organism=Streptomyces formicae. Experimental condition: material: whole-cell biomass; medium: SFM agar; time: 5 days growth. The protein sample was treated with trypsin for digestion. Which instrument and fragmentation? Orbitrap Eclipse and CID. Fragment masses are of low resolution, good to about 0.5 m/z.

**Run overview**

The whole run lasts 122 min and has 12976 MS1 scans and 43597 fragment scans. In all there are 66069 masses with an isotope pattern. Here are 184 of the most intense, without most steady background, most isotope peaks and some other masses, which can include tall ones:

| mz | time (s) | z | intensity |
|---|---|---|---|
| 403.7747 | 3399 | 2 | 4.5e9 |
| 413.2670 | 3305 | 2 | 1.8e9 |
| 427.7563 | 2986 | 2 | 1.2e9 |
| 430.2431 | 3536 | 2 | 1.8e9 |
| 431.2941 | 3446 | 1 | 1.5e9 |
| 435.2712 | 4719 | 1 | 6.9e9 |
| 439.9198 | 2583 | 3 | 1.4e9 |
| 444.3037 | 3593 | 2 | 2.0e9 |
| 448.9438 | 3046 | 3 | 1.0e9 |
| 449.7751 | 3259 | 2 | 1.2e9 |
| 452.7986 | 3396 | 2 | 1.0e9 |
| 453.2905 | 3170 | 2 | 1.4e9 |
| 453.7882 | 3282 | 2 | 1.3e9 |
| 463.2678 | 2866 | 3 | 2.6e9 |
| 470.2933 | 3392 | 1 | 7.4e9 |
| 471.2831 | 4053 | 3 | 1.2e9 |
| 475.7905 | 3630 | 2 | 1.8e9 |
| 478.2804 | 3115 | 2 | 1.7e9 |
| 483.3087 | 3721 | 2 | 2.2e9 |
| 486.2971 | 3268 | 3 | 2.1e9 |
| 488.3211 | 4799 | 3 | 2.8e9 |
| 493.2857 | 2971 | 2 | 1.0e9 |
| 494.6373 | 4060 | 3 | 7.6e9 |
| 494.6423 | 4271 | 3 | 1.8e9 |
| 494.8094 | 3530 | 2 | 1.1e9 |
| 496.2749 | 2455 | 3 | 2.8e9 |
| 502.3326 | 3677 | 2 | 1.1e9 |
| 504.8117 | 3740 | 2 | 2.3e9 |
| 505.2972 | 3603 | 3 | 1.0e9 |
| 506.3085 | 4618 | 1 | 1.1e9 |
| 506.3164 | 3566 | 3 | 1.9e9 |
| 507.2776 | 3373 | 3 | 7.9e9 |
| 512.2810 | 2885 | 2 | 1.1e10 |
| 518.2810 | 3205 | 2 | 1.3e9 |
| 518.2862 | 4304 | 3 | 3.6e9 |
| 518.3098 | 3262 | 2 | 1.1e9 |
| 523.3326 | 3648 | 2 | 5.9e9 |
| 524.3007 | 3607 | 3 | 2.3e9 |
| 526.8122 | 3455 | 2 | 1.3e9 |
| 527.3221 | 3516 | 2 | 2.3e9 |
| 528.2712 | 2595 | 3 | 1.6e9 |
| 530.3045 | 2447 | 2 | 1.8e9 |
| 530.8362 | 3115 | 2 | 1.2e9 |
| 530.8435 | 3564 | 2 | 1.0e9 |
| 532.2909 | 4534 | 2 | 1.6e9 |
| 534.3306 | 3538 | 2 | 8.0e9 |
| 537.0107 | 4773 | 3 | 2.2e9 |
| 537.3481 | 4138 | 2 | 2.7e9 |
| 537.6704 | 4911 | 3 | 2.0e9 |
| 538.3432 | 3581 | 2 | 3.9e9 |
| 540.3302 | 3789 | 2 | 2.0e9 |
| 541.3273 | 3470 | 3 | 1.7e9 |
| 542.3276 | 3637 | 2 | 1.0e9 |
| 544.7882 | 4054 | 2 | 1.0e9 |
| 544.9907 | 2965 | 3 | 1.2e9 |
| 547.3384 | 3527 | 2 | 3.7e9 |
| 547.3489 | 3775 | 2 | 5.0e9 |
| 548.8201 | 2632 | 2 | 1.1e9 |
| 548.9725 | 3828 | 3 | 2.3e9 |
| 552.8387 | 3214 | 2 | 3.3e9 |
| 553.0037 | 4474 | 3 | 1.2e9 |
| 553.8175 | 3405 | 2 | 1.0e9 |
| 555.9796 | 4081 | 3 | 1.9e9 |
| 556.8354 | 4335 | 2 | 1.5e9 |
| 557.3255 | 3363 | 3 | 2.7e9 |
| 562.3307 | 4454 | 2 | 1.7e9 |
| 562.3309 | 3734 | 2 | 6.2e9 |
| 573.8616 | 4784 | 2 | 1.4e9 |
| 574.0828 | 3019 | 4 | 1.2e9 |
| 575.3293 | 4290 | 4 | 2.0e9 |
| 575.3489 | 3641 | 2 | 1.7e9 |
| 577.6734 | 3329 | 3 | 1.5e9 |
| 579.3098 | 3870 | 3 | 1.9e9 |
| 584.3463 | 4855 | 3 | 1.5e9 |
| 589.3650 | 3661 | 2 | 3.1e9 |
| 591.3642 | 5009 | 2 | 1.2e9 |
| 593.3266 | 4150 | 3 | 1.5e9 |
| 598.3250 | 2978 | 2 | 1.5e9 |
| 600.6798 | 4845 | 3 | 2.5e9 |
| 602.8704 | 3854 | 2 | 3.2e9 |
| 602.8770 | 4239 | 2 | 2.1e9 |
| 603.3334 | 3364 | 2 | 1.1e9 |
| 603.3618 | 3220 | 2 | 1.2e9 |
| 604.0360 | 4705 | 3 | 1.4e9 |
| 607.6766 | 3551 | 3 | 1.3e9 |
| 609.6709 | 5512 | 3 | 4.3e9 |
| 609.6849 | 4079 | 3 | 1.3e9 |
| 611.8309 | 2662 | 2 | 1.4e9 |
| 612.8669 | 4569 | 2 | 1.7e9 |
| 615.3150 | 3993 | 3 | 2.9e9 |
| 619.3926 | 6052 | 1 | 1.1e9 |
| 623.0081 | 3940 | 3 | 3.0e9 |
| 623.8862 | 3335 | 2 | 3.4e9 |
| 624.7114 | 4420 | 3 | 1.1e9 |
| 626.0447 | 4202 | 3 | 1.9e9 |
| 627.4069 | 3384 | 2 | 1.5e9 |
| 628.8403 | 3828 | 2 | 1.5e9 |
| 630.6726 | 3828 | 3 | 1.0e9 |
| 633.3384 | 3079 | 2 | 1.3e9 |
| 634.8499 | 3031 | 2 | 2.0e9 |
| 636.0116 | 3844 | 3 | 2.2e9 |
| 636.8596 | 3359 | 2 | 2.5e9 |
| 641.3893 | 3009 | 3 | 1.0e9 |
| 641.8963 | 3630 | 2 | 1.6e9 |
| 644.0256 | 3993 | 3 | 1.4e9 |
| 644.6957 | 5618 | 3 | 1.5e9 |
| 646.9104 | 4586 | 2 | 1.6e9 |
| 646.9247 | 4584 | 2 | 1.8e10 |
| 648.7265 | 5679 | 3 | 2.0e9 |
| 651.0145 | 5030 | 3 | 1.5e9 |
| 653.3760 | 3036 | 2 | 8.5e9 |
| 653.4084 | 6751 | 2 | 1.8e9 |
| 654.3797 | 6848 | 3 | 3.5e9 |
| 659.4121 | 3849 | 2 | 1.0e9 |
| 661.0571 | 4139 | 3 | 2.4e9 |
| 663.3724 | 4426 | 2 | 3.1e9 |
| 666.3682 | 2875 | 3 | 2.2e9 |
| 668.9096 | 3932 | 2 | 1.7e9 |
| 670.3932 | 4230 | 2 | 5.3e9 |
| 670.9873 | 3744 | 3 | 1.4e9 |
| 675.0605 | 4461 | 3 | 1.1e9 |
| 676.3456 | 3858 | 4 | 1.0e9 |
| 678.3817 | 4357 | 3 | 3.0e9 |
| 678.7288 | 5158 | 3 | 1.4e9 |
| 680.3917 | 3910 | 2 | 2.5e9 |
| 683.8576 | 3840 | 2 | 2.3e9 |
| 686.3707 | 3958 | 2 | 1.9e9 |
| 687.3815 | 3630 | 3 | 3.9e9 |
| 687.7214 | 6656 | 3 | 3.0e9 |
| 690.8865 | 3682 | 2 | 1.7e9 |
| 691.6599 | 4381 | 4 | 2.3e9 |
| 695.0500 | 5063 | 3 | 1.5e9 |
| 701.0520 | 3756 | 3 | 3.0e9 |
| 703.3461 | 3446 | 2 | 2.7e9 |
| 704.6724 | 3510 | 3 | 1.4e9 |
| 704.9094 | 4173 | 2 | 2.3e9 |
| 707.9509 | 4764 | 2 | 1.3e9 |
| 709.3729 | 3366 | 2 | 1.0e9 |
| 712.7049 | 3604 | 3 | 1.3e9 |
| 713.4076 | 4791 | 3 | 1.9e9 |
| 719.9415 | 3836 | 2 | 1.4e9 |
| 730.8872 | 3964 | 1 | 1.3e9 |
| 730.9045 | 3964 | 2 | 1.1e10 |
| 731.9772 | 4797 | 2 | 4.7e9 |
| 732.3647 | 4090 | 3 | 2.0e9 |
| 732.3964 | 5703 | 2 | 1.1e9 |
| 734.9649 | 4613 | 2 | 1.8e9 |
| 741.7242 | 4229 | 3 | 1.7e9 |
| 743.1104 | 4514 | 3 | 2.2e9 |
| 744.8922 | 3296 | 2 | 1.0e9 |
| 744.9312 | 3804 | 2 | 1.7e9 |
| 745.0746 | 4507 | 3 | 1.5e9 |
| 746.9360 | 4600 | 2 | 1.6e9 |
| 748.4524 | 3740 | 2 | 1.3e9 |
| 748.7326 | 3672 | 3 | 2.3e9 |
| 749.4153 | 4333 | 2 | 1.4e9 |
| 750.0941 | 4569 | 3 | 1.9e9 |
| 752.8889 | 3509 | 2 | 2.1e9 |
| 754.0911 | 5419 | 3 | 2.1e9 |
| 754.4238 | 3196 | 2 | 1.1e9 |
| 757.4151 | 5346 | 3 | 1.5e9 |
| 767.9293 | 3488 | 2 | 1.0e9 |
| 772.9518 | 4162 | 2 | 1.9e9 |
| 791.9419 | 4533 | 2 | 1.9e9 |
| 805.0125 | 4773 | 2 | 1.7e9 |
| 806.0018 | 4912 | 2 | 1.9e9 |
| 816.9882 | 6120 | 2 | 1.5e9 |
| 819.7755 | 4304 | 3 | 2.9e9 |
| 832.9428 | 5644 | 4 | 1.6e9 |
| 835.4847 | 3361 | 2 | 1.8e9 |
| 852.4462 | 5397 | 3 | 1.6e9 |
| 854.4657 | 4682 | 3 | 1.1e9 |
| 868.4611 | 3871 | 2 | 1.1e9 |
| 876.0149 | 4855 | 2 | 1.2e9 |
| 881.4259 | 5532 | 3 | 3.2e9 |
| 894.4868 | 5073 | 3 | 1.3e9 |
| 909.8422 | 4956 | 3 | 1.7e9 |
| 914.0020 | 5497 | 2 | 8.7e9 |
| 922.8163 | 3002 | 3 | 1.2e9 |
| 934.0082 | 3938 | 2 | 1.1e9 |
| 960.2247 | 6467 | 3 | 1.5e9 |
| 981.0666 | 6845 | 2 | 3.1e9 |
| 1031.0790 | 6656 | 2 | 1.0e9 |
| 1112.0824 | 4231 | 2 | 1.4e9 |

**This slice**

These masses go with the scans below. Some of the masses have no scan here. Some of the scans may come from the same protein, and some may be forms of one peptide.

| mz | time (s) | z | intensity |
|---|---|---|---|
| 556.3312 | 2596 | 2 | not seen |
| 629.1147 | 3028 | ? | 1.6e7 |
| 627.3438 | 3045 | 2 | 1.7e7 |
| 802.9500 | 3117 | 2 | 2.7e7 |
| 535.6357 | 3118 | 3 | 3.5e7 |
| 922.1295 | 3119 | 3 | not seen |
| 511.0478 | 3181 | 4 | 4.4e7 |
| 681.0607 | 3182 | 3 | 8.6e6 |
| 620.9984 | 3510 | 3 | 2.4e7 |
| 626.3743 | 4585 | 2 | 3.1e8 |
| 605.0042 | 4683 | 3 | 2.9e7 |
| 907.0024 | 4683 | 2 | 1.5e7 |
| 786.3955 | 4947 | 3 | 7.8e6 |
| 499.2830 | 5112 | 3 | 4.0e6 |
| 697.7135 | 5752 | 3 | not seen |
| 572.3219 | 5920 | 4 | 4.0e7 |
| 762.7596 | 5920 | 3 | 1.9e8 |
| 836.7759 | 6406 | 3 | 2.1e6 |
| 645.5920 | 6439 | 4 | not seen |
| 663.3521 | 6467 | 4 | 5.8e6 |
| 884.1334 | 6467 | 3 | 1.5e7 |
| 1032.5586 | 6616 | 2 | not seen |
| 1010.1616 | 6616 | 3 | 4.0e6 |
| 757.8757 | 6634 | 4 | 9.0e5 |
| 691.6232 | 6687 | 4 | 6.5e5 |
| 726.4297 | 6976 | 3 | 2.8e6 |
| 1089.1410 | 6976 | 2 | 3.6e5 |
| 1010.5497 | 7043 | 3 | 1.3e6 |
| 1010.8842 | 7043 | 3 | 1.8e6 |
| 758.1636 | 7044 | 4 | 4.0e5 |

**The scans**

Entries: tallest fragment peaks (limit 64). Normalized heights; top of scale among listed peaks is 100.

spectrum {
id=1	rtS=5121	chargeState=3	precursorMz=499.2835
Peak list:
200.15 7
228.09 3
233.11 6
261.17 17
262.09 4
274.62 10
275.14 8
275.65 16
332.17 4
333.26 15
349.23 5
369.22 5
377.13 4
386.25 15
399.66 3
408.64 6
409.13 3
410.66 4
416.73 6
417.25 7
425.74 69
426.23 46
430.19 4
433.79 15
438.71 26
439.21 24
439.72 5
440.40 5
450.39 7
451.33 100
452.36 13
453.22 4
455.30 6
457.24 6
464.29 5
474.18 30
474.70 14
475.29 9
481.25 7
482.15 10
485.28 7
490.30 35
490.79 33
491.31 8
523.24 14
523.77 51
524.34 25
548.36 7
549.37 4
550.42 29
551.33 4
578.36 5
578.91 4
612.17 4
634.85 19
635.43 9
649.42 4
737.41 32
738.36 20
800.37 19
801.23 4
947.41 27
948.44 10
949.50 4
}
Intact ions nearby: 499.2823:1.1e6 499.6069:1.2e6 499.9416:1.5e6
Labelled peaks: none made
Peptide call: none found

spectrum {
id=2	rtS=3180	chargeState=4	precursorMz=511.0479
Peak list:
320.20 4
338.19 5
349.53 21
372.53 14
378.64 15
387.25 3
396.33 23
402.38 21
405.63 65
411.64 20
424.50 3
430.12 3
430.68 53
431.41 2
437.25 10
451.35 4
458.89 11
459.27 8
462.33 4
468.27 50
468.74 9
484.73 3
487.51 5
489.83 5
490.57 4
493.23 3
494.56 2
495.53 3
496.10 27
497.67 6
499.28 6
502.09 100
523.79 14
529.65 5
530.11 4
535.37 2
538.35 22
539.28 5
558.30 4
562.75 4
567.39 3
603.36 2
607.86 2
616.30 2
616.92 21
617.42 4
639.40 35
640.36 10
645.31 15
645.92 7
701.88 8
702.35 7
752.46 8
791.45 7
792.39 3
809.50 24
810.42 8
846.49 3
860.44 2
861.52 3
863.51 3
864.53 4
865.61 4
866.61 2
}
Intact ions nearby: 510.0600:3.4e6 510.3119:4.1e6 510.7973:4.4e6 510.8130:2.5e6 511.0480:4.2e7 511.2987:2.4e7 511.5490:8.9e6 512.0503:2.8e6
Labelled peaks: {"y(2)": 338.19, "y(3)": 437.25, "y(4)": 538.35, "y(5)": 639.40, "y(7)": 809.50, "y(7)^2+": 405.63, "b(4)^2+": 523.79, "b(6)^2+": 616.92, "b(6)^3+": 411.64, "b(7)^2+": 645.31, "b(7)^3+": 430.68, "b(8)^3+": 468.27, "b(9)^3+": 502.09, "y(7)-H2O^2+": 396.33, "y(4) 13C": 539.28, "y(5) 13C": 640.36, "y(7) 13C": 810.42}
Peptide call: (+304.21)-HK(+304.21)GDSVGLTTVYR, 0.99
From: Zinc uptake regulation protein (KY5_2613, A0A291Q7D3)

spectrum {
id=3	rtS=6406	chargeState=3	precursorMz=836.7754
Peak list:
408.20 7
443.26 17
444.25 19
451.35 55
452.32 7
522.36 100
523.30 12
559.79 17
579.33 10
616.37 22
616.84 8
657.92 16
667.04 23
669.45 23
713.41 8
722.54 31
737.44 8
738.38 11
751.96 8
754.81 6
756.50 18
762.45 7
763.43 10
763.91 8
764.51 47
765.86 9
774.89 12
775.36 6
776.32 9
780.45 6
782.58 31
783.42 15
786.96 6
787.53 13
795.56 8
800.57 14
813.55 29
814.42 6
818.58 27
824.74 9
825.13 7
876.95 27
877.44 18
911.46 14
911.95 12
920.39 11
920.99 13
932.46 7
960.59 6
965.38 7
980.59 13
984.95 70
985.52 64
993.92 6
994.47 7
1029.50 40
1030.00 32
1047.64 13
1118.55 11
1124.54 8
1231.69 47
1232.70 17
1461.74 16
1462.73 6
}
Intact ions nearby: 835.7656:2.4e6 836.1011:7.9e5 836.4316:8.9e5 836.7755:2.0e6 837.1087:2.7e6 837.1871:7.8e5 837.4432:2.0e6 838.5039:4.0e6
Labelled peaks: {"y(1)": 451.35, "y(2)": 522.36, "y(3)": 669.45, "y(4)": 756.50, "y(5)": 813.55, "y(6)": 960.59, "y(7)": 1047.64, "y(13)^2+": 824.74, "b(7)": 932.46, "b(9)": 1118.55, "b(9)^2+": 559.79, "b(10)": 1231.69, "b(10)^2+": 616.37, "b(11)^2+": 667.04, "b(13)^2+": 774.89, "b(15)^2+": 876.95, "b(16)^2+": 920.39, "b(17)^2+": 994.47, "b(18)^2+": 1030.00, "y(4)-H2O": 738.38, "y(5)-H2O": 795.56, "b(11)-H2O^2+": 657.92, "b(16)-H2O^2+": 911.46, "b(17)-H2O^2+": 984.95, "b(12)-H2O^2+ or y(11)-H2O^2+": 722.54, "b(12) or y(11)": 1461.74, "y(1) 13C": 452.32, "y(2) 13C": 523.30, "y(5) 13C": 814.42, "b(10) 13C": 1232.70}
Peptide call: (+304.21)-DGVGDLADAITESFGSFAK(+304.21), 0.99
From: Superoxide dismutase (KY5_2762, A0A291Q7L3)

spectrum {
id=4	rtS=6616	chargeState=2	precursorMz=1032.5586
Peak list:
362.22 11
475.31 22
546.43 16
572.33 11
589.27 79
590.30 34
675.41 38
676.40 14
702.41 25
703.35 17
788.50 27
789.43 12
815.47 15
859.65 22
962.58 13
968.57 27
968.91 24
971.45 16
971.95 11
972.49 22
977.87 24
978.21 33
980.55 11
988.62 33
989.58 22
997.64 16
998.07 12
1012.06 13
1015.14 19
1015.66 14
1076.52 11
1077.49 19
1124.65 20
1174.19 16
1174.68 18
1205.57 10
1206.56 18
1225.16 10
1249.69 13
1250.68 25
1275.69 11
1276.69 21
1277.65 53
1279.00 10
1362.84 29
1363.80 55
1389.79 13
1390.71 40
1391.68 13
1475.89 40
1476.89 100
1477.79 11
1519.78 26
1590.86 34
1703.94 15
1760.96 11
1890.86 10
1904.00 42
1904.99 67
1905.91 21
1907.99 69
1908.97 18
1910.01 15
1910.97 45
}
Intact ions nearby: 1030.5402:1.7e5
Labelled peaks: {"y(5)": 589.27, "y(6)": 702.41, "y(7)": 815.47, "y(8)": 962.58, "y(9)": 1076.52, "y(10)": 1205.57, "y(11)": 1276.69, "y(12)": 1389.79, "b(1)": 362.22, "b(2)": 475.31, "b(3)": 546.43, "b(4)": 675.41, "b(5)": 788.50, "b(6)": 859.65, "b(7)": 988.62, "b(9)": 1249.69, "b(10)": 1362.84, "b(11)": 1475.89, "b(13)": 1703.94, "b(14)": 1760.96, "y(5)-NH3": 572.33, "y(5) 13C": 590.30, "b(4) 13C": 676.40, "b(5) 13C": 789.43, "b(7) 13C": 989.58}
Peptide call: (+304.21)-GLAEIAENFLLPMGER, 0.99
From: SnoaL-like domain-containing protein (KY5_6731, A0A291QJ47)

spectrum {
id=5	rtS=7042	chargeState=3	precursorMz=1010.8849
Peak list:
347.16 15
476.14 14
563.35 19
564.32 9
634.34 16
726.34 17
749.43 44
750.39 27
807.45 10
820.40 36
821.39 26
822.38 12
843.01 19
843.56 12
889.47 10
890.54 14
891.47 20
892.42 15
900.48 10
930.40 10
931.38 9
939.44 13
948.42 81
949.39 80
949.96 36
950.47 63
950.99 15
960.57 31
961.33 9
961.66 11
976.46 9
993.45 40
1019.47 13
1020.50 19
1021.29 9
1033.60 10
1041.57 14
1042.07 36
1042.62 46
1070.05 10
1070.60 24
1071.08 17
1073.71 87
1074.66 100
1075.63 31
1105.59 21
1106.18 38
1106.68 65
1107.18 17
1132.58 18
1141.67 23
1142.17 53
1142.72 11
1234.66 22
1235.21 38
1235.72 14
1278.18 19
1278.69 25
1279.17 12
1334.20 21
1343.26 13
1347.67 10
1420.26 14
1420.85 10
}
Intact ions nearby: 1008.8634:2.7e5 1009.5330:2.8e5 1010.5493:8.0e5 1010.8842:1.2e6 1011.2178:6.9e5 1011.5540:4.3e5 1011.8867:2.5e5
Labelled peaks: {"y(3)": 347.16, "y(4)": 476.14, "y(5)": 563.35, "y(6)": 634.34, "y(7)": 749.43, "y(8)": 820.40, "y(9)": 891.47, "y(10)": 948.42, "y(11)": 1019.47, "y(12)": 1132.58, "y(22)^2+": 1071.08, "y(23)^2+": 1106.68, "b(6)": 889.47, "b(7)": 960.57, "b(8)": 1073.71, "b(15)^2+": 900.48, "b(16)^2+": 949.96, "b(18)^2+": 1042.07, "b(19)^2+": 1070.05, "b(20)^2+": 1105.59, "b(23)^2+": 1234.66, "b(24)^2+": 1278.18, "y(10)-H2O or y(19)^2+": 930.40, "y(5) 13C": 564.32, "y(7) 13C": 750.39}
Peptide call: (+304.21)-TIADLAALPLSELADVLAGAADASETAR with an M+1 precursor, 0.99
From: UvrABC system protein A (KY5_7435c, A0A291QLV9)

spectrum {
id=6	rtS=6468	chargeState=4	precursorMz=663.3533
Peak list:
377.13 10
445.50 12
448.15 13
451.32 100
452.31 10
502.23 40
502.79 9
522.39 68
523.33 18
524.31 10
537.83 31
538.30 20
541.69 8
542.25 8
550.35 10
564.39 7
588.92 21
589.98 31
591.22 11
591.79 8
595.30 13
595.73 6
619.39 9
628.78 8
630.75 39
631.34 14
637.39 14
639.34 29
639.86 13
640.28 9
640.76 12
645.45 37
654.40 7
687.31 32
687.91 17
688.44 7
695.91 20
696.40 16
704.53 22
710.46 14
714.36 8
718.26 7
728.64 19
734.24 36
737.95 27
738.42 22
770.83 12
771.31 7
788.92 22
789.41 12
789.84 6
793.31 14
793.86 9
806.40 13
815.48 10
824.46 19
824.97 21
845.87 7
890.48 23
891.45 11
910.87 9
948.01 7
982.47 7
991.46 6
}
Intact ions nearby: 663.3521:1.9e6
Relative to scan 3, this peptide measures about 142.08 Da heavier. Shared peaks include that scan's y(1), y(2) and y(13)^2+. Shifted by that mass, divided by the ion's charge: that scan's b(9)^2+ to 630.75 (b(11)^2+ here), b(10)^2+ to 687.31 (b(12)^2+ here), b(11)^2+ to 737.95 (b(13)^2+ here), b(13)^2+ to 845.87 (b(15)^2+ here), b(15)^2+ to 948.01 (b(17)^2+ here).
Labelled peaks: {"y(1)": 451.32, "y(2)": 522.39, "y(10)^2+": 695.91, "y(12)^2+": 788.92, "y(13)^2+": 824.46, "b(4)": 619.39, "b(5)": 718.26, "b(7)": 890.48, "b(9)^2+": 537.83, "b(10)^2+": 595.30, "b(11)^2+": 630.75, "b(12)^2+": 687.31, "b(13)^2+": 737.95, "b(15)^2+": 845.87, "b(17)^2+": 948.01, "b(18)^2+": 991.46, "b(18)-H2O^2+": 982.47, "y(1) 13C": 452.31, "y(2) 13C": 523.33, "b(7) 13C": 891.45}
Peptide call: (+304.21)-AADGVGDLADAITESFGSFAK(+304.21), 0.99
From: Superoxide dismutase (KY5_2762, A0A291Q7L3)

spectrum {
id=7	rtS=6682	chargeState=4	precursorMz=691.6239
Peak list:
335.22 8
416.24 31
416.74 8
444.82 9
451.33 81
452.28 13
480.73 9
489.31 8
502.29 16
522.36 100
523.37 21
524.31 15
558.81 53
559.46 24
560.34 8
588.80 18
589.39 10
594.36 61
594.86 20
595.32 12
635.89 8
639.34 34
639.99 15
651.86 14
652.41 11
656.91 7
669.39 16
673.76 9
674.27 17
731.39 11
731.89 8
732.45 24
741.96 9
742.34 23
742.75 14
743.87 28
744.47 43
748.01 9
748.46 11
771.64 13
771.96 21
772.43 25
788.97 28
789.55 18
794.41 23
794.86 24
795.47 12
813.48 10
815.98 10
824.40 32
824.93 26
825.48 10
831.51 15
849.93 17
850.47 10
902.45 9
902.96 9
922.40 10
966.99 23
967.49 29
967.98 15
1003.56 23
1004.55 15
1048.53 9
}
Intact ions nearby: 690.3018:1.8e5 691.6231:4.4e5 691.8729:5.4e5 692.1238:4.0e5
Compared with scan 6, this peptide measures about 113.08 Da heavier. Recurring here: scan 6's y(1), y(2), y(12)^2+ and y(13)^2+. Shifted by that mass, divided by the ion's charge: scan 6's b(4) to 732.45 (b(5) here), b(5) to 831.51 (b(6) here), b(7) to 1003.56 (b(8) here), b(9)^2+ to 594.36 (b(10)^2+ here), b(10)^2+ to 651.86 (b(11)^2+ here).
Labelled peaks: {"y(1)": 451.33, "y(2)": 522.36, "y(3)": 669.39, "y(3)^2+": 335.22, "y(5)": 813.48, "y(9)^2+": 639.34, "y(11)^2+": 731.39, "y(12)^2+": 788.97, "y(13)^2+": 824.40, "b(2)": 489.31, "b(5)": 732.45, "b(6)": 831.51, "b(6)^2+": 416.24, "b(8)": 1003.56, "b(9)^2+": 558.81, "b(10)^2+": 594.36, "b(11)^2+": 651.86, "b(13)^2+": 743.87, "b(14)^2+": 794.41, "b(16)^2+": 902.45, "y(16)^2+ or b(17)-H2O^2+": 966.99, "y(1) 13C": 452.28, "y(2) 13C": 523.37}
Peptide call: (+304.21)-LAADGVGDLADAITESFGSFAK(+304.21), 0.99
From: Superoxide dismutase (KY5_2762, A0A291Q7L3)

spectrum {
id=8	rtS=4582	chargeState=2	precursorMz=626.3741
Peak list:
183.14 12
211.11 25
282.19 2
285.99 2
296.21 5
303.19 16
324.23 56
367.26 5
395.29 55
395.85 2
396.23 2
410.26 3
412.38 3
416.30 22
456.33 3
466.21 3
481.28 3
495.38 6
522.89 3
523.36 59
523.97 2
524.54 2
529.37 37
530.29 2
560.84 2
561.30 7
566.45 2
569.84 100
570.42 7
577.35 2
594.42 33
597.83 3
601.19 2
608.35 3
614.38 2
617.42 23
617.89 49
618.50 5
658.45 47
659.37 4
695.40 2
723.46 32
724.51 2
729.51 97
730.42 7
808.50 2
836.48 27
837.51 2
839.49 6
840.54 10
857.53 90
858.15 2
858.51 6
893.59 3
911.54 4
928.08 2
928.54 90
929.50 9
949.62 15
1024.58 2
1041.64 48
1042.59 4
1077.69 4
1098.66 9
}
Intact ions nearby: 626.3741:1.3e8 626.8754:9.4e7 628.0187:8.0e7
Labelled peaks: {"y(4)": 416.30, "y(5)": 529.37, "y(6)": 658.45, "y(7)": 729.51, "b(2)": 523.36, "b(3)": 594.42, "b(4)": 723.46, "b(5)": 836.48, "b(6)": 893.59, "b(8)": 1077.69, "a(2)": 495.38, "a(3)": 566.45, "precursor-H2O^2+": 617.42, "y(5) 13C": 530.29, "y(6) 13C": 659.37, "b(4) 13C": 724.51, "y(7) 13C": 730.42, "b(5) 13C": 837.51}
Peptide call: (+304.21)-FAAEIGALR, 0.95
From: Cysteine desulfurase (KY5_5643, A0A291QG43)

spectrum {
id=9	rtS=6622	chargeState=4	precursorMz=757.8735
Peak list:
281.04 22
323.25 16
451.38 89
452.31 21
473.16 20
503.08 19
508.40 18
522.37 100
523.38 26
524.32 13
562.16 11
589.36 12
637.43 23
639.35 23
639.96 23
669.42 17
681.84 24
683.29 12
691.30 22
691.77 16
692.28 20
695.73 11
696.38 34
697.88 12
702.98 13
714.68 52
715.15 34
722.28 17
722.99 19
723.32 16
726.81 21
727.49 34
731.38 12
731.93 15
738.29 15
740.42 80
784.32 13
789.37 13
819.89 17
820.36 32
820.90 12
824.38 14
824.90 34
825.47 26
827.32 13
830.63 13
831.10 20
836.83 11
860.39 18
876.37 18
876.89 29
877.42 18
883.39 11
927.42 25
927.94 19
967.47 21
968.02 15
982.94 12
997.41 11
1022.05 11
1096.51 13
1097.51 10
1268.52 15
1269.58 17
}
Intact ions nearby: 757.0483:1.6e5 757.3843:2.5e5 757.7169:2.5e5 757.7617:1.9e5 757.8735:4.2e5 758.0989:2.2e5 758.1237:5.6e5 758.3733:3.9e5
Against scan 7, the neutral mass is about 265.00 Da heavier. Shared peaks include scan 7's y(1), y(2), y(3), y(9)^2+ and y(11)^2+. Shifted by that mass, divided by the ion's charge: that scan's b(5) to 997.41 (b(12) here), b(6) to 1096.51 (b(13) here), b(8) to 1268.52 (b(15) here), b(9)^2+ to 691.30 (b(16)^2+ here), b(10)^2+ to 726.81 (b(17)^2+ here).
Labelled peaks: {"y(1)": 451.38, "y(2)": 522.37, "y(3)": 669.42, "y(9)^2+": 639.35, "y(11)^2+": 731.38, "y(13)^2+": 824.90, "y(16)^2+": 967.47, "b(6)": 473.16, "b(8)": 683.29, "b(10)": 825.47, "b(12)": 997.41, "b(13)": 1096.51, "b(15)": 1268.52, "b(16)^2+": 691.30, "b(17)^2+": 726.81, "b(18)^2+": 784.32, "b(19)^2+": 820.36, "b(20)^2+": 876.89, "b(21)^2+": 927.42, "y(1) 13C": 452.31, "y(2) 13C": 523.38, "b(13) 13C": 1097.51}
Peptide call: DGGGGEPLAADGVGDLADAITESFGSFAK(+304.21), 0.99
From: Superoxide dismutase (KY5_2762, A0A291Q7L3)

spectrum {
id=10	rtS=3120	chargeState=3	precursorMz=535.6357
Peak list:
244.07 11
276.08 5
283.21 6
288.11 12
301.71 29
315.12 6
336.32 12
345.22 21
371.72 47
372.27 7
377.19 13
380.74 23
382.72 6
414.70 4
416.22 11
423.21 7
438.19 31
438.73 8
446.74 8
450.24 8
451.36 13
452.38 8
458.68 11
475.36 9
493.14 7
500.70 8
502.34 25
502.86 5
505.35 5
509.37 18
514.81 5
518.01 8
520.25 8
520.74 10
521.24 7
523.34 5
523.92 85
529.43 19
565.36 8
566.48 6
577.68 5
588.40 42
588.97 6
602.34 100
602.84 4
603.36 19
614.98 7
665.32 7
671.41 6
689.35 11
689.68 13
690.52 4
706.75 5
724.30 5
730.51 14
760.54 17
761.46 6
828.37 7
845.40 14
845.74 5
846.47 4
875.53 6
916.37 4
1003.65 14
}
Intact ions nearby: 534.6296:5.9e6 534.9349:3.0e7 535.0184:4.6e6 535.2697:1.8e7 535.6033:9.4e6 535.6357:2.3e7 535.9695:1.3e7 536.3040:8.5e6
Labelled peaks: {"y(2)": 276.08, "y(3)": 377.19, "y(4)": 505.35, "y(5)": 602.34, "y(5)^2+": 301.71, "y(6)": 730.51, "y(7)": 845.40, "y(7)^2+": 423.21, "y(8)": 916.37, "y(8)^2+": 458.68, "y(9)^2+": 509.37, "b(2)": 475.36, "b(3)": 588.40, "b(4)": 689.35, "b(4)^2+": 345.22, "b(5)": 760.54, "b(5)^2+": 380.74, "b(6)": 875.53, "b(6)^2+": 438.19, "b(7)": 1003.65, "b(7)^2+": 502.34, "b(9)^2+": 614.98, "y(7)-NH3": 828.37, "b(4)-H2O": 671.41, "b(5) 13C": 761.46}
Peptide call: (+304.21)-VAITADQPQTTR, 0.99
From: GTPase Era (era, A0A291Q827)

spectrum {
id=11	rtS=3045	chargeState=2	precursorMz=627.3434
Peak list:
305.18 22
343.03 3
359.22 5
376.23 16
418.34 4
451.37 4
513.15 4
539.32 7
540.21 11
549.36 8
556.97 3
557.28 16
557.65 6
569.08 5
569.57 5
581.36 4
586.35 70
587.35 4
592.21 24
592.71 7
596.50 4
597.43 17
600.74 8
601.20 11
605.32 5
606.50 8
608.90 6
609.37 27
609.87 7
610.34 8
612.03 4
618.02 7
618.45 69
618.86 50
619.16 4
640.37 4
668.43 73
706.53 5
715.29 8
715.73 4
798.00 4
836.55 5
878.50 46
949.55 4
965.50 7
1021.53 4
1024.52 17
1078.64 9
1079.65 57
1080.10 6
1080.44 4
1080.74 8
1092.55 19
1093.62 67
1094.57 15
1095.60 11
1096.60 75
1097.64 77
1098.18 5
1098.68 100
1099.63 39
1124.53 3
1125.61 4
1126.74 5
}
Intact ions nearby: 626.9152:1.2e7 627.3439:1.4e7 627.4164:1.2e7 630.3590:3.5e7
Labelled peaks: {"y(5)": 586.35, "y(7)": 878.50, "b(2)": 539.32, "b(3)": 668.43, "b(6)": 965.50, "b(7)": 1079.65, "y(3)-NH3": 359.22, "a(3)": 640.37, "y(3) or b(1)": 376.23, "precursor-H2O^2+": 618.45, "y(5) 13C": 587.35}
Peptide call: (+304.21)-AYEPLSNR, 0.99
From: Superoxide dismutase (KY5_2762, A0A291Q7L3)

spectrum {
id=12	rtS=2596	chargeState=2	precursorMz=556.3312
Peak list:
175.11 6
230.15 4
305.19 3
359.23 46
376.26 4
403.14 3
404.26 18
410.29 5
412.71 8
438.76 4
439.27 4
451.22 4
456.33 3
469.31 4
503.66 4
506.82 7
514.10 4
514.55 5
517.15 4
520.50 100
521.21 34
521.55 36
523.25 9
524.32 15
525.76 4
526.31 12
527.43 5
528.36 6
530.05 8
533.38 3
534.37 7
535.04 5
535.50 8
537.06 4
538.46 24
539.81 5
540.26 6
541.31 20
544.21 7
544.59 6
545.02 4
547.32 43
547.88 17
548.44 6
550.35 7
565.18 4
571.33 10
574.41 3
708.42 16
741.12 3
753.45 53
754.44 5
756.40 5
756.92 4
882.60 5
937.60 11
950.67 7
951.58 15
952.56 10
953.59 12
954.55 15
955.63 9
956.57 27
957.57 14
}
Labelled peaks: {"y(1)": 175.11, "y(3)": 359.23, "y(5)": 571.33, "y(6)": 708.42, "b(1)": 404.26, "b(2)": 541.31, "b(4)": 753.45, "b(6)": 937.60, "y(4)-H2O": 456.33, "b(2)-H2O": 523.25, "b(2)-NH3": 524.32, "a(1)": 376.26, "precursor-H2O^2+": 547.32, "b(4) 13C": 754.44}
Peptide call: (+304.21)-VHPDALR, 0.90
From: Cysteine desulfurase (KY5_5643, A0A291QG43)

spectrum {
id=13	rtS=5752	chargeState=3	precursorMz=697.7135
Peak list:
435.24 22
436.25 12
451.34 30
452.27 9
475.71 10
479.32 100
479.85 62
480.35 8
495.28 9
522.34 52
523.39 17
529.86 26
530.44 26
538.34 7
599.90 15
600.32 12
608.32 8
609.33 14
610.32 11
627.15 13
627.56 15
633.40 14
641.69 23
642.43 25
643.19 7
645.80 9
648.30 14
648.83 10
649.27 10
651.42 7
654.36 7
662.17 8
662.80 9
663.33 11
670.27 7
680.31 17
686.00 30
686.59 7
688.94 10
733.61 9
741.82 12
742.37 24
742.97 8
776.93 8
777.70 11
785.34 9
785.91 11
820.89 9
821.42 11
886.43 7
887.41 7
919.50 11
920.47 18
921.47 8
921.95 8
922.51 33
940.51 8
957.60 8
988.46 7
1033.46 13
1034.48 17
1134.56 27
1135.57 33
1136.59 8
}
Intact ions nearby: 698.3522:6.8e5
Labelled peaks: none made
Peptide call: unidentified

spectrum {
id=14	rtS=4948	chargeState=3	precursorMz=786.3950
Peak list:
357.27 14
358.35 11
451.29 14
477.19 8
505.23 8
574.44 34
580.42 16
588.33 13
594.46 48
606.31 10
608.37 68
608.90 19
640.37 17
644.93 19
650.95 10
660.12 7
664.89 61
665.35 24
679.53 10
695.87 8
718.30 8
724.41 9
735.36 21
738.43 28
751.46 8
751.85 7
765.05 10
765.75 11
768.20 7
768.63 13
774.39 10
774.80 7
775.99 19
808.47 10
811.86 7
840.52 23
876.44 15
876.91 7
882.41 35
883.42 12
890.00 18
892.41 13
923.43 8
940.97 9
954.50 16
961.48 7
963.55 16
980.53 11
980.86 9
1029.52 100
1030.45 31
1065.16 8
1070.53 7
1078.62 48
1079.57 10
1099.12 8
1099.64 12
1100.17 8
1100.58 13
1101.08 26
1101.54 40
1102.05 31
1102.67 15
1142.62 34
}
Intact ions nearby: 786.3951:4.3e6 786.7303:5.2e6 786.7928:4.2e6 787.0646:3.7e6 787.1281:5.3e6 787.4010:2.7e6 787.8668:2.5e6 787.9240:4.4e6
Labelled peaks: {"y(4)": 477.19, "y(5)": 606.31, "y(6)": 735.36, "y(7)": 882.41, "y(8)": 1029.52, "y(9)": 1142.62, "y(10)^2+": 640.37, "y(14)^2+": 892.41, "b(3)": 574.44, "b(6)": 963.55, "b(7)": 1078.62, "b(8)^2+": 608.37, "b(9)^2+": 664.89, "b(10)^2+": 738.43, "b(11)^2+": 811.86, "b(12)^2+": 876.44, "b(13)^2+": 940.97, "y(5)-H2O": 588.33, "y(6)-NH3": 718.30, "y(16)-H2O^2+": 961.48, "y(7) 13C": 883.42, "y(8) 13C": 1030.45, "b(7) 13C": 1079.57}
Peptide call: (+304.21)-LGVPYEDHLFFEEQSSR, 0.99
From: Putative cytochrome P450 (KY5_6369c, A0A291QIN3)

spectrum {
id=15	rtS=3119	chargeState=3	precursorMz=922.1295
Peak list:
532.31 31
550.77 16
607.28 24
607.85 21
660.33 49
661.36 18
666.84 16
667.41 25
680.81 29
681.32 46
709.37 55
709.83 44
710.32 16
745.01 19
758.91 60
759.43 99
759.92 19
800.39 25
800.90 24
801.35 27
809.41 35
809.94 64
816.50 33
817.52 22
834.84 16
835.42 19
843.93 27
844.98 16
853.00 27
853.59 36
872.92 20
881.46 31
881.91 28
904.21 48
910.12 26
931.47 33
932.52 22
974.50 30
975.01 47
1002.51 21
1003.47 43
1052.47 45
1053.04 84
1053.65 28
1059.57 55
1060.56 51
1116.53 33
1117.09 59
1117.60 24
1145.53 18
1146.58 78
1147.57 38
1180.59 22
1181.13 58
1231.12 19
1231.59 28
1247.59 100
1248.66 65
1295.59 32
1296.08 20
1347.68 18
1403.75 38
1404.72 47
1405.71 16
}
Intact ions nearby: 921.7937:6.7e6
Labelled peaks: {"y(6)": 532.31, "y(7)": 660.33, "y(8)": 759.43, "y(9)": 816.50, "y(10)": 931.47, "y(11)": 1002.51, "y(12)": 1059.57, "y(13)": 1146.58, "y(14)": 1247.59, "y(16)": 1403.75, "b(11)^2+": 607.28, "b(12)^2+": 680.81, "b(13)^2+": 709.37, "b(14)^2+": 758.91, "b(15)^2+": 809.41, "b(16)^2+": 853.00, "b(17)^2+": 881.46, "b(20)^2+": 1003.47, "b(21)^2+": 1052.47, "b(22)^2+": 1116.53, "b(23)^2+": 1145.53, "b(24)^2+": 1180.59, "b(25)^2+": 1231.59, "b(27)^2+": 1295.59, "y(21)-H2O^2+": 910.12, "b(15)-H2O^2+": 800.39, "b(16)-H2O^2+": 843.93, "b(17)-NH3^2+ or b(17)-H2O^2+": 872.92, "y(7) 13C": 661.36, "y(9) 13C": 817.52, "y(10) 13C": 932.52, "y(13) 13C": 1147.57, "y(14) 13C": 1248.66}
Peptide call: (+304.21)-GHGATAQATGGFGVTSGADGVQGATGAR with an M+1 precursor, 0.95
From: Lysophospholipase, Monoglyceride lipase, putative (KY5_7181, A0A291QKG1)

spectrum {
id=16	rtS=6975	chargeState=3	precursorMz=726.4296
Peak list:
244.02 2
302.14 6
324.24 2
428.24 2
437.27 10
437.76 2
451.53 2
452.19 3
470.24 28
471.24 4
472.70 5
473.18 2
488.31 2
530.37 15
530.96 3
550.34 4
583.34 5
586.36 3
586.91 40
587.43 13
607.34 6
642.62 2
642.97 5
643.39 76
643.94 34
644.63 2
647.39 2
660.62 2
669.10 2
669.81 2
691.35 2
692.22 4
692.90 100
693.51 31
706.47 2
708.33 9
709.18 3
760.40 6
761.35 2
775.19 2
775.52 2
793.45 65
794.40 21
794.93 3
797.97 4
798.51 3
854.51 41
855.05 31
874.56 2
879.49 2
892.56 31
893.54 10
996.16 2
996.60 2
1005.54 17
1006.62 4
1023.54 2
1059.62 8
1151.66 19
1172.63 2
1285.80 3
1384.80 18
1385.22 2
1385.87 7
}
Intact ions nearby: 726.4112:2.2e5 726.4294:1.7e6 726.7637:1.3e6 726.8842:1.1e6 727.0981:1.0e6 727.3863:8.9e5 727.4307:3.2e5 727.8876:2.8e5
Labelled peaks: {"y(3)": 244.02, "y(5)": 470.24, "y(6)": 583.34, "y(8)": 793.45, "y(9)": 892.56, "y(10)": 1005.54, "b(3)": 647.39, "b(3)^2+": 324.24, "b(4)": 760.40, "b(5)^2+": 437.27, "b(7)": 1059.62, "b(7)^2+": 530.37, "b(8)^2+": 586.91, "b(9)": 1285.80, "b(9)^2+": 643.39, "b(10)": 1384.80, "b(10)^2+": 692.90, "b(12)^2+": 797.97, "b(13)^2+": 854.51, "b(16)^2+": 996.16, "y(5)-H2O": 452.19, "y(9)-H2O": 874.56, "y(5) 13C": 471.24, "b(4) 13C": 761.35, "y(8) 13C": 794.40, "y(9) 13C": 893.54, "y(10) 13C": 1006.62}
Peptide call: (+304.21)-QVDLLADLIVPLLPEGPA, 0.99
From: GTPase Era (era, A0A291Q827)

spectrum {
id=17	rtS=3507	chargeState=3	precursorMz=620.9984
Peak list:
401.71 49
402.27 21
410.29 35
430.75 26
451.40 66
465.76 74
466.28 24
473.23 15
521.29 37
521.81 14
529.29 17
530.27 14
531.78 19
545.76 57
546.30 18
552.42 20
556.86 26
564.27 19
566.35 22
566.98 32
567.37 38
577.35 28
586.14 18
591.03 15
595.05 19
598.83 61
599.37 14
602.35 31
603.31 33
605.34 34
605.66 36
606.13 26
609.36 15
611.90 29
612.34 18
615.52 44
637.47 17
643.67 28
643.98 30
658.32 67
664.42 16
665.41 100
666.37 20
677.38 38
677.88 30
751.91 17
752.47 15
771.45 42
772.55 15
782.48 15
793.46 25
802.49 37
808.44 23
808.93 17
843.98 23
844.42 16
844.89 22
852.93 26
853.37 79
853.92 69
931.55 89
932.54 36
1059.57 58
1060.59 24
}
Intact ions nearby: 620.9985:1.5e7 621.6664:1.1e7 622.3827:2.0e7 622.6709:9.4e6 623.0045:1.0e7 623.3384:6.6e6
Labelled peaks: {"y(4)": 473.23, "y(6)": 658.32, "y(7)": 771.45, "y(8)": 931.55, "y(9)": 1059.57, "y(10)^2+": 598.83, "b(3)": 566.35, "b(4)": 665.41, "b(5)": 802.49, "b(5)^2+": 401.71, "b(7)^2+": 545.76, "b(8)^2+": 602.35, "b(11)^2+": 751.91, "b(12)^2+": 808.44, "b(13)^2+": 843.98, "b(4) 13C": 666.37, "y(7) 13C": 772.55, "y(8) 13C": 932.54, "y(9) 13C": 1060.59}
Peptide call: (+304.21)-GFGVHQC(+57.02)LGQNLAR, 0.99
From: Putative cytochrome P450 (KY5_6369c, A0A291QIN3)

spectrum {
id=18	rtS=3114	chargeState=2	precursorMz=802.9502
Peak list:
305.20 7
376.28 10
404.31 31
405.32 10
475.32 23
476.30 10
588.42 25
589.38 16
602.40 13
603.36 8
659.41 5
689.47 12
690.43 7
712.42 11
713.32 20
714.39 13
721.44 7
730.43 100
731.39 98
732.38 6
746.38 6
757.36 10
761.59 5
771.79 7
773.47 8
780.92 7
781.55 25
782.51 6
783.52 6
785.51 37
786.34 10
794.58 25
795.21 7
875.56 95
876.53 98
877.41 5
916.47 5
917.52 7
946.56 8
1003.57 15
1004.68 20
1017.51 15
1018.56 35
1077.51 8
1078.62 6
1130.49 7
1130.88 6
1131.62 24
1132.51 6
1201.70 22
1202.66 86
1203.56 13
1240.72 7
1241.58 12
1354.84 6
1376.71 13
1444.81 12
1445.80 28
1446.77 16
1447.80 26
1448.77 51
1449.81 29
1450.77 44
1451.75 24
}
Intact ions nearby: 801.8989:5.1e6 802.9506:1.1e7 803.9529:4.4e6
The same neutral mass as scan 10, at another charge and at about the same time. The peaks in common include scan 10's b(2), b(3), b(4), b(6), b(7), y(5), y(6) and y(8).
Labelled peaks: {"y(5)": 602.40, "y(6)": 730.43, "y(8)": 916.47, "y(9)": 1017.51, "y(10)": 1130.49, "y(11)": 1201.70, "b(1)": 404.31, "b(2)": 475.32, "b(3)": 588.42, "b(4)": 689.47, "b(6)": 875.56, "b(7)": 1003.57, "y(6)-H2O": 712.42, "y(6)-NH3": 713.32, "a(1)": 376.28, "b(1) 13C": 405.32, "b(2) 13C": 476.30}
Peptide call: (+304.21)-VAITADQPQTTR, 0.99
From: GTPase Era (era, A0A291Q827)

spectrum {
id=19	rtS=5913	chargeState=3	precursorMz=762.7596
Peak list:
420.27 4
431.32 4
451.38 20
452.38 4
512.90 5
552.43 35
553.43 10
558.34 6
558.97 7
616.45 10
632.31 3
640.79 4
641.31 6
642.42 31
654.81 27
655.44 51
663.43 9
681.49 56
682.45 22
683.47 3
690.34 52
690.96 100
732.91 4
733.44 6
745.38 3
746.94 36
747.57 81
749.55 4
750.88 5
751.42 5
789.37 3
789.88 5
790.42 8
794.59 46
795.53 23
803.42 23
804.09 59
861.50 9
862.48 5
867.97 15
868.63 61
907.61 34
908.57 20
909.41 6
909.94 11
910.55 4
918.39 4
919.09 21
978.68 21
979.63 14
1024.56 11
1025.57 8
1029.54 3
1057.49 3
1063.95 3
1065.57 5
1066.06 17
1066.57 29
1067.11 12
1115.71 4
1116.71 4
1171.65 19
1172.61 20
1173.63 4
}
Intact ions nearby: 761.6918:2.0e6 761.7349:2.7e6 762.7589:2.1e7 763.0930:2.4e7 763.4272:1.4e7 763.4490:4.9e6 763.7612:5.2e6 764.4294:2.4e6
Labelled peaks: {"y(1)": 451.38, "y(2)": 552.43, "y(3)": 681.49, "y(4)": 794.59, "y(5)": 907.61, "y(6)": 978.68, "y(7)": 1115.71, "y(7)^2+": 558.34, "b(1)": 420.27, "b(4)": 790.42, "b(5)": 861.50, "b(6)": 1024.56, "b(7)": 1171.65, "b(8)^2+": 654.81, "b(9)^2+": 690.34, "b(10)^2+": 746.94, "b(11)^2+": 803.42, "b(12)^2+": 867.97, "y(3)-H2O": 663.43, "y(1) 13C": 452.38, "y(2) 13C": 553.43, "y(3) 13C": 682.45, "y(4) 13C": 795.53, "b(5) 13C": 862.48, "y(5) 13C": 908.57, "y(6) 13C": 979.63, "b(6) 13C": 1025.57}
Peptide call: (+304.21)-DQLEAYFHALIETK(+304.21), 0.99
From: Putative cytochrome P450 (KY5_6369c, A0A291QIN3)

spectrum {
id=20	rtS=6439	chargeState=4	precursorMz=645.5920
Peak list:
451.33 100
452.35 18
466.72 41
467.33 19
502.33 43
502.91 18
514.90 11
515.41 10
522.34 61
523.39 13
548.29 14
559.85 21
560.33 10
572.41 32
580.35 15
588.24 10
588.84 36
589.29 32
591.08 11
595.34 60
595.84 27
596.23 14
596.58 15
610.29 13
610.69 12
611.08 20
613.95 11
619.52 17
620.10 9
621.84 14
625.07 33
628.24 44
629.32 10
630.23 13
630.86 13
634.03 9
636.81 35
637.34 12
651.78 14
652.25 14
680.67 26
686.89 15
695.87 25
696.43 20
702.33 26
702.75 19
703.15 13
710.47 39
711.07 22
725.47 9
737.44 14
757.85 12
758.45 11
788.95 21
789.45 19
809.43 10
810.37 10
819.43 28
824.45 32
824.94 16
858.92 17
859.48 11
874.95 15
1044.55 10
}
Relative to scan 3, the neutral mass is about 71.03 Da heavier. Shared peaks include scan 3's y(1), y(2) and y(13)^2+. Moved by the same mass, divided by the ion's charge: that scan's b(9)^2+ to 595.34 (b(10)^2+ here), b(11)^2+ to 702.33 (b(12)^2+ here), b(13)^2+ to 810.37 (b(14)^2+ here).
Labelled peaks: {"y(1)": 451.33, "y(2)": 522.34, "y(8)^2+": 588.84, "y(10)^2+": 695.87, "y(12)^2+": 788.95, "y(13)^2+": 824.45, "b(3)": 548.29, "b(6)": 819.43, "b(10)^2+": 595.34, "b(12)^2+": 702.33, "b(14)^2+": 810.37, "y(1) 13C": 452.35, "y(2) 13C": 523.39}
Peptide call: (+304.21)-ADGVGDLADAITESFGSFAK(+304.21), 0.90
From: Superoxide dismutase (KY5_2762, A0A291Q7L3)

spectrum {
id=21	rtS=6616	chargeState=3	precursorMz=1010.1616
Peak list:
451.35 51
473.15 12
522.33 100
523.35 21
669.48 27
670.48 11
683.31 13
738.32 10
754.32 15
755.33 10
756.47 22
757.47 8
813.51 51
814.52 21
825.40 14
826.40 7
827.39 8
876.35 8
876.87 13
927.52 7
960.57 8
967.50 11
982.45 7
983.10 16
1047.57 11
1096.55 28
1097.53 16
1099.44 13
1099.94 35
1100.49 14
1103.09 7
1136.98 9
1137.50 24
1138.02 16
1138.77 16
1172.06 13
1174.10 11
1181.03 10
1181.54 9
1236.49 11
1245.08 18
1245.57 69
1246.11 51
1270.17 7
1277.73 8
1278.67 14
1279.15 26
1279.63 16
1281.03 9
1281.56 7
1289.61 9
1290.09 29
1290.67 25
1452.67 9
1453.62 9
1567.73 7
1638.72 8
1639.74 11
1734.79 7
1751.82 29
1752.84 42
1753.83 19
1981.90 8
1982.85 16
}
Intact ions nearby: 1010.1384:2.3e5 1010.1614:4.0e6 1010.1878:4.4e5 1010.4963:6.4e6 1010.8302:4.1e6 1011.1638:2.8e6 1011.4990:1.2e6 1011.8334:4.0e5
Same neutral mass as scan 9, in a different charge state and at about the same time. Recurring here: scan 9's b(6), b(8), b(10), b(13), b(20)^2+, y(1), y(2) and y(3).
Labelled peaks: {"y(1)": 451.35, "y(2)": 522.33, "y(3)": 669.48, "y(4)": 756.47, "y(5)": 813.51, "y(6)": 960.57, "y(7)": 1047.57, "y(9)": 1277.73, "y(20)^2+": 1138.02, "y(23)^2+": 1279.15, "b(6)": 473.15, "b(8)": 683.31, "b(9)": 754.32, "b(10)": 825.40, "b(13)": 1096.55, "b(17)": 1452.67, "b(18)": 1567.73, "b(19)": 1638.72, "b(20)": 1751.82, "b(20)^2+": 876.87, "b(22)": 1981.90, "b(25)^2+": 1137.50, "b(26)^2+": 1181.03, "b(28)^2+": 1289.61, "b(22)-H2O^2+": 982.45, "b(24)-H2O^2+": 1099.94, "b(27)-H2O^2+": 1245.08, "y(2) 13C": 523.35, "y(3) 13C": 670.48, "y(4) 13C": 757.47, "y(5) 13C": 814.52, "b(10) 13C": 826.40, "b(13) 13C": 1097.53, "b(17) 13C": 1453.62, "b(19) 13C": 1639.74}
Peptide call: DGGGGEPLAADGVGDLADAITESFGSFAK(+304.21), 0.99
From: Superoxide dismutase (KY5_2762, A0A291Q7L3)

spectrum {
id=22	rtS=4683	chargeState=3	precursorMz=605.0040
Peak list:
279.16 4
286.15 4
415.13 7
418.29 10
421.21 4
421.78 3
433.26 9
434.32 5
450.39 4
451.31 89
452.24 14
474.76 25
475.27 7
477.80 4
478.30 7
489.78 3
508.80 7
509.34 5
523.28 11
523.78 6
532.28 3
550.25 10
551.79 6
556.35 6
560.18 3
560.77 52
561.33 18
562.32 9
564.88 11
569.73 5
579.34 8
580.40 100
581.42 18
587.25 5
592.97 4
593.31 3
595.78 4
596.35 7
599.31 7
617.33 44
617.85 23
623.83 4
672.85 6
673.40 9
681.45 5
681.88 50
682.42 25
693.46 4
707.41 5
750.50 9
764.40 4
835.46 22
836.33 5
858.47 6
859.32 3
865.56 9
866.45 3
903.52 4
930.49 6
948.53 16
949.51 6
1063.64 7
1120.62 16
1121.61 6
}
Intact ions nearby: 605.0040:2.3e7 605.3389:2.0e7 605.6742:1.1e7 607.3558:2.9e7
Labelled peaks: {"y(1)": 451.31, "y(2)": 580.40, "y(3)": 693.46, "y(4)": 750.50, "y(5)": 865.56, "y(5)^2+": 433.26, "y(6)^2+": 489.78, "b(3)": 707.41, "b(4)": 764.40, "b(5)": 835.46, "b(5)^2+": 418.29, "b(6)": 948.53, "b(6)^2+": 474.76, "b(7)": 1063.64, "b(7)^2+": 532.28, "b(8)": 1120.62, "b(8)^2+": 560.77, "b(9)^2+": 617.33, "b(10)^2+": 681.88, "b(6)-H2O": 930.49, "b(7)-H2O^2+": 523.28, "y(1) 13C": 452.24, "y(2) 13C": 581.42, "b(5) 13C": 836.33, "y(5) 13C": 866.45, "b(6) 13C": 949.51, "b(8) 13C": 1121.61}
Peptide call: (+304.21)-ESWGAIN(+0.98)GLEK(+304.21), 0.90
From: Superoxide dismutase (KY5_2762, A0A291Q7L3)

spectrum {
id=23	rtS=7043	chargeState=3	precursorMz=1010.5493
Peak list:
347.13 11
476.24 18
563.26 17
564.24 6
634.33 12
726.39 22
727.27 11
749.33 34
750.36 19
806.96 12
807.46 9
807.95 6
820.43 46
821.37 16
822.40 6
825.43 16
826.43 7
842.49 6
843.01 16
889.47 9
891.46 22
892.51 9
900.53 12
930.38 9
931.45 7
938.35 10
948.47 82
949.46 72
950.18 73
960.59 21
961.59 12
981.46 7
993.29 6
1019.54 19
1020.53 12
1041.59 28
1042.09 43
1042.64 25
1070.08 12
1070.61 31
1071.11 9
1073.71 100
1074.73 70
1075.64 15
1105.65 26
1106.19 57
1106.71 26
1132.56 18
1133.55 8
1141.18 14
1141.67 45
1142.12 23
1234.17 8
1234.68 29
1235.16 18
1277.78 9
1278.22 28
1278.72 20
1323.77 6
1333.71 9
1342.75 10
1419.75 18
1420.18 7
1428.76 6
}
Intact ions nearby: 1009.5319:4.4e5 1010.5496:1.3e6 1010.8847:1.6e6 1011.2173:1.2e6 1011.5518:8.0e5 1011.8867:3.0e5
Labelled peaks: {"y(3)": 347.13, "y(4)": 476.24, "y(5)": 563.26, "y(6)": 634.33, "y(7)": 749.33, "y(8)": 820.43, "y(9)": 891.46, "y(10)": 948.47, "y(11)": 1019.54, "y(12)": 1132.56, "y(23)^2+": 1106.71, "b(6)": 889.47, "b(7)": 960.59, "b(8)": 1073.71, "b(14)^2+": 842.49, "b(18)^2+": 1042.09, "b(19)^2+": 1070.61, "b(20)^2+": 1105.65, "b(21)^2+": 1141.18, "b(23)^2+": 1234.68, "b(24)^2+": 1277.78, "b(27)^2+": 1428.76, "y(19)^2+ or y(10)-H2O": 930.38, "y(5) 13C": 564.24, "y(7) 13C": 750.36, "y(8) 13C": 821.37, "y(9) 13C": 892.51, "b(7) 13C": 961.59, "y(11) 13C": 1020.53, "b(8) 13C": 1074.73, "y(12) 13C": 1133.55}
Peptide call: (+304.21)-TIADLAALPLSELADVLAGAADASETAR, 0.99
From: UvrABC system protein A (KY5_7435c, A0A291QLV9)

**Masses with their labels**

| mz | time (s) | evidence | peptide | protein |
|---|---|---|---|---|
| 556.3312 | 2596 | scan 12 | (+304.21)-VHPDALR | Cysteine desulfurase (A0A291QG43) |
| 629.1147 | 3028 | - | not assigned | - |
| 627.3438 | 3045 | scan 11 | (+304.21)-AYEPLSNR | Superoxide dismutase (A0A291Q7L3) |
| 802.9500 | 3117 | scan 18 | (+304.21)-VAITADQPQTTR | era |
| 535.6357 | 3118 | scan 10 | (+304.21)-VAITADQPQTTR | era |
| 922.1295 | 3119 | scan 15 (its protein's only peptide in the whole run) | (+304.21)-GHGATAQATGGFGVTSGADGVQGATGAR with an M+1 precursor | Lysophospholipase, Monoglyceride lipase, putative (A0A291QKG1) (rests on one peptide) |
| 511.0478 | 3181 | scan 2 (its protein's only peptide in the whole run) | (+304.21)-HK(+304.21)GDSVGLTTVYR | Zinc uptake regulation protein (A0A291Q7D3) (rests on one peptide) |
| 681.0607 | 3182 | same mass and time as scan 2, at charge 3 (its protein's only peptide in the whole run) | (+304.21)-HK(+304.21)GDSVGLTTVYR | Zinc uptake regulation protein (A0A291Q7D3) (rests on one peptide) |
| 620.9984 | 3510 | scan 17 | (+304.21)-GFGVHQC(+57.02)LGQNLAR | Putative cytochrome P450 (A0A291QIN3) |
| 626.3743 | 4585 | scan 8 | (+304.21)-FAAEIGALR | Cysteine desulfurase (A0A291QG43) |
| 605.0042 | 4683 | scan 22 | (+304.21)-ESWGAIN(+0.98)GLEK(+304.21) | Superoxide dismutase (A0A291Q7L3) |
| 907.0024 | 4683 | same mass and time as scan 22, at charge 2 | (+304.21)-ESWGAIN(+0.98)GLEK(+304.21) | Superoxide dismutase (A0A291Q7L3) |
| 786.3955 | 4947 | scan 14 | (+304.21)-LGVPYEDHLFFEEQSSR | Putative cytochrome P450 (A0A291QIN3) |
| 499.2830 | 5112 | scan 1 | not assigned | - |
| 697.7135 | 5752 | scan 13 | not assigned | - |
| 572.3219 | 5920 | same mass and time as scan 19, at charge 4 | (+304.21)-DQLEAYFHALIETK(+304.21) | Putative cytochrome P450 (A0A291QIN3) |
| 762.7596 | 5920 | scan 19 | (+304.21)-DQLEAYFHALIETK(+304.21) | Putative cytochrome P450 (A0A291QIN3) |
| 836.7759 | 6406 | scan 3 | (+304.21)-DGVGDLADAITESFGSFAK(+304.21) | Superoxide dismutase (A0A291Q7L3) |
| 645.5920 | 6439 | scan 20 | (+304.21)-ADGVGDLADAITESFGSFAK(+304.21) | Superoxide dismutase (A0A291Q7L3) |
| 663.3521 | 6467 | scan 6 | (+304.21)-AADGVGDLADAITESFGSFAK(+304.21) | Superoxide dismutase (A0A291Q7L3) |
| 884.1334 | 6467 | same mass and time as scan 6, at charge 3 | (+304.21)-AADGVGDLADAITESFGSFAK(+304.21) | Superoxide dismutase (A0A291Q7L3) |
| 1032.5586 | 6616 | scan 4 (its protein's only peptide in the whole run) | (+304.21)-GLAEIAENFLLPMGER | SnoaL-like domain-containing protein (A0A291QJ47) (rests on one peptide) |
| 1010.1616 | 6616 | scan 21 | DGGGGEPLAADGVGDLADAITESFGSFAK(+304.21) | Superoxide dismutase (A0A291Q7L3) |
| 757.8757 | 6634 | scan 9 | DGGGGEPLAADGVGDLADAITESFGSFAK(+304.21) | Superoxide dismutase (A0A291Q7L3) |
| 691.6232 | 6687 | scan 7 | (+304.21)-LAADGVGDLADAITESFGSFAK(+304.21) | Superoxide dismutase (A0A291Q7L3) |
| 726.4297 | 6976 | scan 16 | (+304.21)-QVDLLADLIVPLLPEGPA | era |
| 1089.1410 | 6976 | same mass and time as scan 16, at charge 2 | (+304.21)-QVDLLADLIVPLLPEGPA | era |
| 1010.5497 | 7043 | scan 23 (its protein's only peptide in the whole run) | (+304.21)-TIADLAALPLSELADVLAGAADASETAR | UvrABC system protein A (A0A291QLV9) (rests on one peptide) |
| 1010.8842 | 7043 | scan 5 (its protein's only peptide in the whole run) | (+304.21)-TIADLAALPLSELADVLAGAADASETAR with an M+1 precursor | UvrABC system protein A (A0A291QLV9) (rests on one peptide) |
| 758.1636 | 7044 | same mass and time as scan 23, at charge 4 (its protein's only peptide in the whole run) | (+304.21)-TIADLAALPLSELADVLAGAADASETAR | UvrABC system protein A (A0A291QLV9) (rests on one peptide) |

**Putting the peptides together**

- Scans 3, 6, 7, 9, 11, 20, 21 and 22: 7 peptides of Superoxide dismutase (KY5_2762, A0A291Q7L3). These scans cover residues 54-64, 88-116 and 137-144 of its 216 residues.
- Scans 8 and 12: 2 peptides of Cysteine desulfurase (KY5_5643, A0A291QG43). These scans cover residues 129-135 and 264-272 of its 389 residues.
- Scans 10, 16 and 18: 2 peptides of GTPase Era (era, A0A291Q827). These scans cover residues 46-57 and 179-196 of its 320 residues.
- Scans 14, 17 and 19: 3 peptides of Putative cytochrome P450 (KY5_6369c, A0A291QIN3). These scans cover residues 153-169, 184-197 and 342-355 of its 399 residues.